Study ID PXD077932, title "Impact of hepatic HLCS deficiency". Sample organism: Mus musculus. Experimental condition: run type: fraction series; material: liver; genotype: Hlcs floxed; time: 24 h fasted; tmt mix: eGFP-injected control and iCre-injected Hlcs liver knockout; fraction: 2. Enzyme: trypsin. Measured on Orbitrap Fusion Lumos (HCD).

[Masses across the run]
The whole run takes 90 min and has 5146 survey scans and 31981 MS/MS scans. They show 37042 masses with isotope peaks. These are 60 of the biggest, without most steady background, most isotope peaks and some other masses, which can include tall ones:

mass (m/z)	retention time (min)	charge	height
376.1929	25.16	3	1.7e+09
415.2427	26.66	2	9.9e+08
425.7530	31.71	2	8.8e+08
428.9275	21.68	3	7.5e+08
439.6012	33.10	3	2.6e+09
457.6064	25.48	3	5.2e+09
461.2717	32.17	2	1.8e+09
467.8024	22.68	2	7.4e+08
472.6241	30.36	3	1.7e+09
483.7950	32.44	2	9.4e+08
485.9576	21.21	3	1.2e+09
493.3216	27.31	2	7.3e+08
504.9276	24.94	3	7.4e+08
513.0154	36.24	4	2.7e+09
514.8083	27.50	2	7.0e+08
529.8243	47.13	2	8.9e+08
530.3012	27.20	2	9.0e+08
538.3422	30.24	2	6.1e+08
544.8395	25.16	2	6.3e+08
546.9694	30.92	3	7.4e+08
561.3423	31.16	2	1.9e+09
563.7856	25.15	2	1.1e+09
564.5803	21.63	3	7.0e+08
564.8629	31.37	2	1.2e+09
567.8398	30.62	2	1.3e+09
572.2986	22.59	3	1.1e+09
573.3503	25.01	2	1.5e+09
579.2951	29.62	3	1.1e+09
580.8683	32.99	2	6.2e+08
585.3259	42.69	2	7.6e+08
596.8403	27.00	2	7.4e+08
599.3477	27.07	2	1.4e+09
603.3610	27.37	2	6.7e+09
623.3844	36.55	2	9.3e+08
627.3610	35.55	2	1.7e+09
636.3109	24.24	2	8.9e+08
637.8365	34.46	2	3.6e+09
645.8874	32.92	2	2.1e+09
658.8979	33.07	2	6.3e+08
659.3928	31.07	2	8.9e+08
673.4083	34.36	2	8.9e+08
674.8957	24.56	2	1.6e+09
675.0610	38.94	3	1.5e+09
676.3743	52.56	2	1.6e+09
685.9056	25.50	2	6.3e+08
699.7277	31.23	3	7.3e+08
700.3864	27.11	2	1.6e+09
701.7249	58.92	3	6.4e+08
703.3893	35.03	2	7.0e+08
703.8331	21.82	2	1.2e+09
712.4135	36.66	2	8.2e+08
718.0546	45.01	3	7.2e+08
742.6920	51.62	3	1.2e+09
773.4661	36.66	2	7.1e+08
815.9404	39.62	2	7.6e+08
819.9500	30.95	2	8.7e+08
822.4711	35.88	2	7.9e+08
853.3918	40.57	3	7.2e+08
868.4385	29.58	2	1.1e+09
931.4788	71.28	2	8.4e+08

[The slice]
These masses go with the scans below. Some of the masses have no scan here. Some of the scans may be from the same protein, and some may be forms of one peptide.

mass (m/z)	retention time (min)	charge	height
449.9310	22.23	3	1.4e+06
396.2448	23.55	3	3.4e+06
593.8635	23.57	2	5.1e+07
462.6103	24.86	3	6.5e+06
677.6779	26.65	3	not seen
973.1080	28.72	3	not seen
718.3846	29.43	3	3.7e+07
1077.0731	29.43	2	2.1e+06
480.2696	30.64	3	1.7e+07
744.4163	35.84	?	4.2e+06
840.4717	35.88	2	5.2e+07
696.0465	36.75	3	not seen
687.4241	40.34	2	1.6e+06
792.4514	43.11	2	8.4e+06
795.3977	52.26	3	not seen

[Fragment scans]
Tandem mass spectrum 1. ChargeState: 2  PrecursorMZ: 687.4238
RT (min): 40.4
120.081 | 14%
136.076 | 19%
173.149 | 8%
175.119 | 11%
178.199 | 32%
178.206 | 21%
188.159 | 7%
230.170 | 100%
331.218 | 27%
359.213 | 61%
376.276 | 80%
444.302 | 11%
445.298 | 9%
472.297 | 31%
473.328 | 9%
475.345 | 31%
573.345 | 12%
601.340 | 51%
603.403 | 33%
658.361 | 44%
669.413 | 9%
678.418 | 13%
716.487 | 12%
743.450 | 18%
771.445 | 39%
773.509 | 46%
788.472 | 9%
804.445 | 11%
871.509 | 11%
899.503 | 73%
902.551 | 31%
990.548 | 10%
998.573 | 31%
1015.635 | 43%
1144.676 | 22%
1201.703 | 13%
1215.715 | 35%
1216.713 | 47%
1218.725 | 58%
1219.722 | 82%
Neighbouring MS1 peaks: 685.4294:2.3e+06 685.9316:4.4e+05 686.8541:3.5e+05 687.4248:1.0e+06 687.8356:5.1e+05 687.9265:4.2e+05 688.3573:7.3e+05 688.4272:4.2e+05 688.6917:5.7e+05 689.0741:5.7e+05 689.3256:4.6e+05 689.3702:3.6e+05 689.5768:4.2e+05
Peptide candidates:
1) [TMT6plex]-ELEGLQVK[TMT6plex] | 0.99
Annotation: 230.17 -> intact tag, 376.28 -> y1, 899.50 -> b6, 359.21 -> b1, 601.34 -> b3, 773.51 -> y5, 658.36 -> b4, 1015.64 -> y7, 771.45 -> b5, 603.40 -> y3, 902.55 -> y6, 998.57 -> b7, 472.30 -> b2, 475.35 -> y2, 331.22 -> a1, 743.45 -> a5, 678.42 -> precursor-H2O²⁺, 573.35 -> a3, 716.49 -> y4, 444.30 -> a2, 871.51 -> a6

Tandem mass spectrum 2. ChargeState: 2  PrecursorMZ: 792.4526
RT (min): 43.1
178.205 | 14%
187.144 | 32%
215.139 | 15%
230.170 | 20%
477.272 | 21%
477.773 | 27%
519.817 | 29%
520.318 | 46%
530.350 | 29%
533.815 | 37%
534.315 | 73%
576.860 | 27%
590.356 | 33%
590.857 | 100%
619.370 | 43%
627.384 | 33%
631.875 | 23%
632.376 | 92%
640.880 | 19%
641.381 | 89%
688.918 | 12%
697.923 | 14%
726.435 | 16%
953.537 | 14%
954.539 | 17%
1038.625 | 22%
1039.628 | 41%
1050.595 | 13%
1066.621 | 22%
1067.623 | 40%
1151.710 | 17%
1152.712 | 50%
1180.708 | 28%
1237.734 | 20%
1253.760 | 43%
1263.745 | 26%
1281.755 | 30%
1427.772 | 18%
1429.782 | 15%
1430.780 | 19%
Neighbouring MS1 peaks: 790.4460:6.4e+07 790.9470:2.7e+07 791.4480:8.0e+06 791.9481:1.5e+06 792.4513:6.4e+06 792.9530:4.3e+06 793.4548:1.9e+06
Peptide candidates:
1) [TMT6plex]-GPRPQTSLLTLGD | 0.90
Annotation: 533.82 -> b8²⁺, 590.36 -> b9²⁺, 631.88 -> b10-H2O²⁺, 1038.63 -> a8, 1066.62 -> b8, 477.27 -> b7²⁺, 230.17 -> intact tag, 640.88 -> b10²⁺, 954.54 -> b7 isotope, 953.54 -> b7

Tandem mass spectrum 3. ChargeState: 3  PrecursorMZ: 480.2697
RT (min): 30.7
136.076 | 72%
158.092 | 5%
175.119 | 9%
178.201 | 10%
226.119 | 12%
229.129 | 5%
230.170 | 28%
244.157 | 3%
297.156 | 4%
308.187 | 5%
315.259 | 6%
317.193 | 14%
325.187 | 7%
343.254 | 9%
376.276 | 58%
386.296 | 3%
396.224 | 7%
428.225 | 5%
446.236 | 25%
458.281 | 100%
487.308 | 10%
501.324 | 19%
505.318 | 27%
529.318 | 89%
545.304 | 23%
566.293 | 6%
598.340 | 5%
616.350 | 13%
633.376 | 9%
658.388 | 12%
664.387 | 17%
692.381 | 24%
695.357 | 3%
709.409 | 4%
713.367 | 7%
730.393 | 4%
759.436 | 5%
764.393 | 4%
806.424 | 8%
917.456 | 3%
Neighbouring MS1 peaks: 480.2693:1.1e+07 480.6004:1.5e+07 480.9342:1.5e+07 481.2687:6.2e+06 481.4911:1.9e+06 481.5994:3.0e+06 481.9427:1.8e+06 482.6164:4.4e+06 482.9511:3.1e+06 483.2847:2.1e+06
Peptide candidates:
1) [TMT6plex]-LDAYNQEK[TMT6plex] | 0.99
Annotation: 458.28 -> b2, 529.32 -> b3, 136.08 -> imm Y, 376.28 -> y1, 230.17 -> intact tag, 505.32 -> y2, 692.38 -> b4, 501.32 -> a3, 664.39 -> a4, 317.19 -> y3²⁺, 616.35 -> y3-NH3, 487.31 -> y2-H2O, 343.25 -> b1, 633.38 -> y3, 806.42 -> b5, 315.26 -> a1, 308.19 -> y3-H2O²⁺, 730.39 -> y4-NH3, 917.46 -> b6-NH3, 244.16 -> y2-H2O²⁺

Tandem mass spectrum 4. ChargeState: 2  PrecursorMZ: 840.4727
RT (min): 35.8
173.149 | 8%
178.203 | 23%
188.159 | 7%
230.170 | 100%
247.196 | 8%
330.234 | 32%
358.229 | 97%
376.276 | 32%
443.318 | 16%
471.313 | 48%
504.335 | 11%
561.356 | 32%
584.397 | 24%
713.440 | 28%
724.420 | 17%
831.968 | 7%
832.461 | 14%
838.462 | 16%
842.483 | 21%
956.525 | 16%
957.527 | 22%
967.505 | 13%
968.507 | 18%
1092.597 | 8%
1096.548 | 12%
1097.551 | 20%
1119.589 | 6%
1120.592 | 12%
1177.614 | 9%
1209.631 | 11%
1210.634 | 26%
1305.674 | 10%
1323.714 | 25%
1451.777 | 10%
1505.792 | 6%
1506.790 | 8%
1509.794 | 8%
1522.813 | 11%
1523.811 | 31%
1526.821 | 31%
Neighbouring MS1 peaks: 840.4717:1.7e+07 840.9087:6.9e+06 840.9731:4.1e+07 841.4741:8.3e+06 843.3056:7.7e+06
Peptide candidates:
1) [TMT6plex]-QILEENYGQK[TMT6plex] | 0.99
Annotation: 230.17 -> intact tag, 358.23 -> b1, 471.31 -> b2, 561.36 -> y3, 376.28 -> y1, 330.23 -> a1, 713.44 -> b4, 584.40 -> b3, 842.48 -> b5, 724.42 -> y4, 443.32 -> a2, 838.46 -> y5, 956.53 -> b6, 967.51 -> y6, 1096.55 -> y7, 1209.63 -> y8, 504.34 -> y2, 1119.59 -> b7

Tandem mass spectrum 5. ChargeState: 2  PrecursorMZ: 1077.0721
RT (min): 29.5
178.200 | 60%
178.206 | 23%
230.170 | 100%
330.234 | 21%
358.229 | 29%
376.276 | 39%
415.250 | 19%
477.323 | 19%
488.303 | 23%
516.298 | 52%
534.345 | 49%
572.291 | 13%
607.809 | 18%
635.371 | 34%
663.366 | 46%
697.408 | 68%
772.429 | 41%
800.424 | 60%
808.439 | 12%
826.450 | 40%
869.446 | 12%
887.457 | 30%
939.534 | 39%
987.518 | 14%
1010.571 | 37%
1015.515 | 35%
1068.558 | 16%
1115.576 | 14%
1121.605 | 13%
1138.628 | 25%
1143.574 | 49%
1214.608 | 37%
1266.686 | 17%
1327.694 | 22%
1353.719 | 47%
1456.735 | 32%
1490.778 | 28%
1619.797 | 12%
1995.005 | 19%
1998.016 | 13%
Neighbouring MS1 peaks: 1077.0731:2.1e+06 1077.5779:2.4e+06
Peptide candidates:
1) [TMT6plex]-QGTFHSQQALEYGTK[TMT6plex] | 0.99
Annotation: 230.17 -> intact tag, 697.41 -> y4, 800.42 -> b5, 516.30 -> b3, 534.35 -> y3, 1143.57 -> b8, 1353.72 -> y10, 663.37 -> b4, 772.43 -> a5, 826.45 -> y5, 376.28 -> y1, 939.53 -> y6, 1010.57 -> y7, 1214.61 -> b9, 1015.52 -> b7, 635.37 -> a4, 1456.74 -> b11, 887.46 -> b6, 358.23 -> b1, 1490.78 -> y11, 1138.63 -> y8, 488.30 -> a3, 1327.69 -> b10, 330.23 -> a1, 477.32 -> y2, 415.25 -> b2, 607.81 -> b9²⁺, 1266.69 -> y9, 1068.56 -> precursor-NH3²⁺, 1115.58 -> a8, 987.52 -> a7, 1121.61 -> y8-NH3, 572.29 -> b8²⁺, 1619.80 -> b12, 869.45 -> b6-H2O, 808.44 -> y5-H2O

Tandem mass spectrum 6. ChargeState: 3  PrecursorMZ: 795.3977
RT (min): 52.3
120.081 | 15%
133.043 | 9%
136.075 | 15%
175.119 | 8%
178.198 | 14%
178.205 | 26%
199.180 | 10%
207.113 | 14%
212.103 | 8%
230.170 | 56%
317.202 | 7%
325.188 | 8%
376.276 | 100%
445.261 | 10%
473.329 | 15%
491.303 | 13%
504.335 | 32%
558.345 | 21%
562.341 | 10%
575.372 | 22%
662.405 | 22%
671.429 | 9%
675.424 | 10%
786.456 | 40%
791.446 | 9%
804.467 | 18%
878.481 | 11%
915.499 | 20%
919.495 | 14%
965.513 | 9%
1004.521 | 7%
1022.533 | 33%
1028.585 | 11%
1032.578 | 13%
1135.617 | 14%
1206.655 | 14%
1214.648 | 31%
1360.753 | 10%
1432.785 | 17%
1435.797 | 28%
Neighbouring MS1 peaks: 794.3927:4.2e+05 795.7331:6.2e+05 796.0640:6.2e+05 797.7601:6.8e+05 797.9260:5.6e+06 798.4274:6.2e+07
Peptide candidates:
1) SFC[Carbamidomethyl]SMAGPNLIAIGSSESAQK[TMT6plex] | 0.99
Annotation: 376.28 -> y1, 230.17 -> intact tag, 1022.53 -> y8, 504.34 -> y2, 662.41 -> y4, 575.37 -> y3, 558.35 -> y3-NH3, 120.08 -> imm F, 207.11 -> a2, 1135.62 -> y9, 1206.66 -> y10, 878.48 -> y6, 133.04 -> imm C(cam), 965.51 -> y7, 791.45 -> y5, 212.10 -> internal PN, 325.19 -> internal PNL, 1004.52 -> y8-H2O

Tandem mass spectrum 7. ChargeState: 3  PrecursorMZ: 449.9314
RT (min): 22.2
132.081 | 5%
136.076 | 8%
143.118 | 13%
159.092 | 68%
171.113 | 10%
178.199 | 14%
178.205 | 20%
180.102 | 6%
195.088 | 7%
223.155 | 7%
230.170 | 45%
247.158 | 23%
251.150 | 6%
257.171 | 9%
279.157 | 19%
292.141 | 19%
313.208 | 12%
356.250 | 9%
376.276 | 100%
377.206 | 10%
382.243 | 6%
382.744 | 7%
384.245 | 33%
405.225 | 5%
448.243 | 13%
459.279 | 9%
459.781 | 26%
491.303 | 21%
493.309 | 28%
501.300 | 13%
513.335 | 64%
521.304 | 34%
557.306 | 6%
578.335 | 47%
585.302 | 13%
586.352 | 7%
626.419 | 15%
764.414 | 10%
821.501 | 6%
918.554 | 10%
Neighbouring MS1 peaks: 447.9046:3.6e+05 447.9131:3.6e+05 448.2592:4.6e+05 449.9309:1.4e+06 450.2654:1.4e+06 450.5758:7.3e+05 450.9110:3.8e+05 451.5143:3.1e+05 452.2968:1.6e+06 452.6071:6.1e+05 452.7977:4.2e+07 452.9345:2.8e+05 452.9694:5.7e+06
Peptide candidates:
1) IGIM[Oxidation]PGHIHK[TMT6plex] | 0.98
Annotation: 376.28 -> y1, 513.34 -> y2, 230.17 -> intact tag, 292.14 -> internal PGH, 626.42 -> y3, 585.30 -> b6, 143.12 -> a2, 171.11 -> b2, 459.28 -> y6²⁺, 257.17 -> y2²⁺, 382.24 -> y4²⁺, 405.23 -> internal PGHI

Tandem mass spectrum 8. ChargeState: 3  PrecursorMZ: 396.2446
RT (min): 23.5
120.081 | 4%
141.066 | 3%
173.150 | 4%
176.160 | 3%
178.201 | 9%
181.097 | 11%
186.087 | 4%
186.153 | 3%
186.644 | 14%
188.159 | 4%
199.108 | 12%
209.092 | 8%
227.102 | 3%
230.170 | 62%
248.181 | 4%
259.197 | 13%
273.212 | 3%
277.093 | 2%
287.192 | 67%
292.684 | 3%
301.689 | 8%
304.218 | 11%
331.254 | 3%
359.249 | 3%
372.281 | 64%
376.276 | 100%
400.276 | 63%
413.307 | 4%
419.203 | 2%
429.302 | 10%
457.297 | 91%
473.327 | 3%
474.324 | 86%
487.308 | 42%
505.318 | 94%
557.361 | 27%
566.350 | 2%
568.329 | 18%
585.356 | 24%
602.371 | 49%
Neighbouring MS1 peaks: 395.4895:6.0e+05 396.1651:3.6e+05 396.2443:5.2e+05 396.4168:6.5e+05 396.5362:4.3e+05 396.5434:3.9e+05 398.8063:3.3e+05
Peptide candidates:
1) [TMT6plex]-GIGQPEK[TMT6plex] | 0.99
Annotation: 376.28 -> y1, 505.32 -> y2, 457.30 -> b3, 287.19 -> b1, 372.28 -> a2, 400.28 -> b2, 230.17 -> intact tag, 602.37 -> y3, 487.31 -> y2-H2O, 557.36 -> a4, 585.36 -> b4, 568.33 -> b4-NH3, 259.20 -> a1, 199.11 -> internal PE-CO, 429.30 -> a3, 301.69 -> y3²⁺, 209.09 -> internal PE-H2O, 186.09 -> internal GQ, 227.10 -> internal PE, 359.25 -> y1-NH3, 292.68 -> y3-H2O²⁺

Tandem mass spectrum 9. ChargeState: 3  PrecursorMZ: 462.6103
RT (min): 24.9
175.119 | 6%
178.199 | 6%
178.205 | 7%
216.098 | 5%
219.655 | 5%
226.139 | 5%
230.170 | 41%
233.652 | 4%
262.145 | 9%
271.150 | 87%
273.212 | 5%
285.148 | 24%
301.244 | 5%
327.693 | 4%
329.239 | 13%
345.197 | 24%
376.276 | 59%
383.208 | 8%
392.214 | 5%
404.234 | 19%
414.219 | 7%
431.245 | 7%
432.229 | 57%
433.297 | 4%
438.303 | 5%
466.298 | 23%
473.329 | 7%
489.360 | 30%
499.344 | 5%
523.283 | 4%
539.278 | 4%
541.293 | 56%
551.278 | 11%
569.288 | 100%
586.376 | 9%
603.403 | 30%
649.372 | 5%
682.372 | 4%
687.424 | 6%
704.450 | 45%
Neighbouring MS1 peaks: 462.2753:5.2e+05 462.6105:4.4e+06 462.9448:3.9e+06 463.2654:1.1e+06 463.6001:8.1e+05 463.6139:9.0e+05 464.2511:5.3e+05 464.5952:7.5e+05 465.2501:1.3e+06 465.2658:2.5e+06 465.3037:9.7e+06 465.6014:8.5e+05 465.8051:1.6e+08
Peptide candidates:
1) [TMT6plex]-DSHITNLK[TMT6plex] | 0.99
Annotation: 569.29 -> b3, 376.28 -> y1, 432.23 -> b2, 541.29 -> a3, 704.45 -> y4, 230.17 -> intact tag, 489.36 -> y2, 603.40 -> y3, 285.15 -> b3²⁺, 345.20 -> b1, 404.23 -> a2, 551.28 -> b3-H2O, 586.38 -> y3-NH3, 383.21 -> b5-H2O²⁺, 414.22 -> b2-H2O, 687.42 -> y4-NH3, 392.21 -> b5²⁺, 216.10 -> internal TN, 682.37 -> b4

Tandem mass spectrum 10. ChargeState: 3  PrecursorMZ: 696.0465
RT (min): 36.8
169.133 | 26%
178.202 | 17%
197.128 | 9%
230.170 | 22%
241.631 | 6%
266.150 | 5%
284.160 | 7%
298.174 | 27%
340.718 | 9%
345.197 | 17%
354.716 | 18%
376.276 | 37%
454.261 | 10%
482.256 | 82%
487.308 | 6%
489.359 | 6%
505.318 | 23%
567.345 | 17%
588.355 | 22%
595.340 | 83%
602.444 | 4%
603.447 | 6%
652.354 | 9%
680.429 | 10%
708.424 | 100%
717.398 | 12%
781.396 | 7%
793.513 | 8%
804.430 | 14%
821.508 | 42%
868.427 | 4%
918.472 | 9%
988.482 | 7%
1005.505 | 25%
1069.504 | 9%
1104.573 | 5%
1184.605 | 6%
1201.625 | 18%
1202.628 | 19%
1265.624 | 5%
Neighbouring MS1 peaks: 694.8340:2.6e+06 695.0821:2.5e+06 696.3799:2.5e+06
Peptide candidates:
1) [TMT6plex]-DHLLIPVSNSEM[Oxidation]EK[TMT6plex] | 0.99
Annotation: 708.42 -> b4, 595.34 -> b3, 482.26 -> b2, 821.51 -> b5, 376.28 -> y1, 298.17 -> b3²⁺, 169.13 -> internal PV-CO, 1005.51 -> y7-CH4SO, 505.32 -> y2, 230.17 -> intact tag, 588.36 -> y3-CH4SO, 1202.63 -> y9-CH4SO isotope, 354.72 -> b4²⁺, 1201.63 -> y9-CH4SO, 345.20 -> b1, 567.35 -> a3, 804.43 -> y5-CH4SO, 717.40 -> y4-CH4SO, 454.26 -> a2, 680.43 -> a4, 1069.50 -> y7, 652.35 -> y3, 197.13 -> internal PV, 918.47 -> y6-CH4SO, 793.51 -> a5, 284.16 -> internal PVS, 781.40 -> y4, 241.63 -> b2²⁺, 487.31 -> y2-H2O, 1104.57 -> y8-CH4SO, 1265.62 -> y9, 266.15 -> internal PVS-H2O, 868.43 -> y5

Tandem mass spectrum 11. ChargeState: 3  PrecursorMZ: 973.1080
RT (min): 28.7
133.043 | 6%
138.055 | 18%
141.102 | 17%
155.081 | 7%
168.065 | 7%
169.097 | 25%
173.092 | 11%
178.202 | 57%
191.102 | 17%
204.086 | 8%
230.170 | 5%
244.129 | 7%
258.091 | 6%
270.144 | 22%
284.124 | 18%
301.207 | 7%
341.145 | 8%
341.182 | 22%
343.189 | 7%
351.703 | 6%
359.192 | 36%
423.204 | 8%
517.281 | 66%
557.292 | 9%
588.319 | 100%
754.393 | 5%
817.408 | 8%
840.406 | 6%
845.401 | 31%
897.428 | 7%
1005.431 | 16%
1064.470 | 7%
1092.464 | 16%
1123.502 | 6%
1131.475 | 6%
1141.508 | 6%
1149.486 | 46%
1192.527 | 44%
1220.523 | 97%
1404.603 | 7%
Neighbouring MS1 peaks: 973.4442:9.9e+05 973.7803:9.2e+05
Peptide candidates:
1) [TMT6plex]-ATDAPC[Carbamidomethyl]C[Carbamidomethyl]SGAPSTGTAGQTGPGEPTPATA | 0.99
Annotation: 588.32 -> b4, 1220.52 -> b10, 517.28 -> b3, 1149.49 -> b9, 1192.53 -> a10, 359.19 -> y4, 845.40 -> b6, 169.10 -> internal AP, 270.14 -> internal TPA, 341.18 -> y4-H2O, 284.12 -> internal DAP, 141.10 -> internal AP-CO, 191.10 -> y2, 1092.46 -> b8, 1005.43 -> b7, 173.09 -> y2-H2O, 557.29 -> y6, 341.15 -> internal GPGE, 817.41 -> a6, 1404.60 -> b12, 897.43 -> y10, 244.13 -> y3-H2O, 155.08 -> internal GP, 1064.47 -> a8, 301.21 -> b1, 1131.48 -> b9-H2O, 840.41 -> y9, 133.04 -> imm C(cam), 258.09 -> internal PC[Carbamidomethyl], 230.17 -> intact tag

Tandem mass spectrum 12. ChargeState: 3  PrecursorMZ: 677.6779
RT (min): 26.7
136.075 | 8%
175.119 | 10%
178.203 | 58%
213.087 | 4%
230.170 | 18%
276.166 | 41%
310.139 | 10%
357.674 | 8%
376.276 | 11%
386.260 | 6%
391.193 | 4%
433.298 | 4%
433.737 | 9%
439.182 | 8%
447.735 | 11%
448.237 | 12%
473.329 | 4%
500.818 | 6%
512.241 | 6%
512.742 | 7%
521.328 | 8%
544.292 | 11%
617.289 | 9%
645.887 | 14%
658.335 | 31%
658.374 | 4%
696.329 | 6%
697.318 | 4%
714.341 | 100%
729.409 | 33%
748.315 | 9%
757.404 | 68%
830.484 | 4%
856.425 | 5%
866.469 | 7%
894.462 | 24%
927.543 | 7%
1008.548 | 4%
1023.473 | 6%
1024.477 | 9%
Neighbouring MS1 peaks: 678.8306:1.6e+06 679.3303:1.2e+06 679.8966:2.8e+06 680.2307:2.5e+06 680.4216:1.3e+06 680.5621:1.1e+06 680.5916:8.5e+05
Peptide candidates:
1) [TMT6plex]-AQDGGVHIPPDPPEDTR as its M+1 isotope | 0.99
Annotation: 714.34 -> y6, 757.40 -> b6, 276.17 -> y2, 729.41 -> a6, 658.34 -> b5, 894.46 -> b7, 230.17 -> intact tag, 448.24 -> b7²⁺ isotope, 447.74 -> b7²⁺, 544.29 -> b3, 175.12 -> y1, 310.14 -> internal PPD, 617.29 -> y5, 1024.48 -> y9 isotope, 357.67 -> y6²⁺, 439.18 -> internal DPPE, 512.74 -> y9²⁺ isotope, 866.47 -> a7, 696.33 -> y6-H2O, 1023.47 -> y9, 512.24 -> y9²⁺, 391.19 -> y3, 213.09 -> internal PD, 697.32 -> y6-NH3

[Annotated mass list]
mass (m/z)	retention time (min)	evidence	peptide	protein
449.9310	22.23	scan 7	IGIM[Oxidation]PGHIHK[TMT6plex]	Suclg1
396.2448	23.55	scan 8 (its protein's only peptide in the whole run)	[TMT6plex]-GIGQPEK[TMT6plex]	Spryd4 (rests on one peptide)
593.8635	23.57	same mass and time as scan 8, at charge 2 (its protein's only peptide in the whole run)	[TMT6plex]-GIGQPEK[TMT6plex]	Spryd4 (rests on one peptide)
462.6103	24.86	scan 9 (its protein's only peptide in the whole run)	[TMT6plex]-DSHITNLK[TMT6plex]	Coro7 (rests on one peptide)
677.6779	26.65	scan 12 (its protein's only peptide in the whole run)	[TMT6plex]-AQDGGVHIPPDPPEDTR as its M+1 isotope	Uncharacterized protein C2orf72 homolog (Q9CYS6) (rests on one peptide)
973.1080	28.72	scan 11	[TMT6plex]-ATDAPC[Carbamidomethyl]C[Carbamidomethyl]SGAPSTGTAGQTGPGEPTPATA	Txlna
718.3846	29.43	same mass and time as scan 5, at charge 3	[TMT6plex]-QGTFHSQQALEYGTK[TMT6plex]	Suclg1
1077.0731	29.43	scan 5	[TMT6plex]-QGTFHSQQALEYGTK[TMT6plex]	Suclg1
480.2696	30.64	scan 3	[TMT6plex]-LDAYNQEK[TMT6plex]	Fdps
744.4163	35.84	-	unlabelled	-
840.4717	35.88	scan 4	[TMT6plex]-QILEENYGQK[TMT6plex]	Fdps
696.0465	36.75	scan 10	[TMT6plex]-DHLLIPVSNSEM[Oxidation]EK[TMT6plex]	Ddah1
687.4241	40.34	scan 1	[TMT6plex]-ELEGLQVK[TMT6plex]	Txlna
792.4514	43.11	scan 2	[TMT6plex]-GPRPQTSLLTLGD	gag-pro-pol
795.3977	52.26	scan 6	SFC[Carbamidomethyl]SMAGPNLIAIGSSESAQK[TMT6plex]	Ddah1

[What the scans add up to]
- Scans 1 and 11: 2 peptides of Alpha-taxilin (Txlna, Q6PAM1). These scans cover residues 456-463 and 526-554 of its 554 residues.
- Scans 3 and 4: 2 peptides of Farnesyl pyrophosphate synthase (Fdps, Q920E5). These scans cover residues 7-14 and 284-293 of its 353 residues.
- Scans 5 and 7: 2 peptides of Succinate--CoA ligase [ADP/GDP-forming] subunit alpha, mitochondrial (Suclg1, Q9WUM5). These scans cover residues 67-81 and 183-192 of its 346 residues.
- Scans 6 and 10: 2 peptides of N(G),N(G)-dimethylarginine dimethylaminohydrolase 1 (Ddah1, Q9CWS0). These scans cover residues 176-196 and 254-267 of its 285 residues.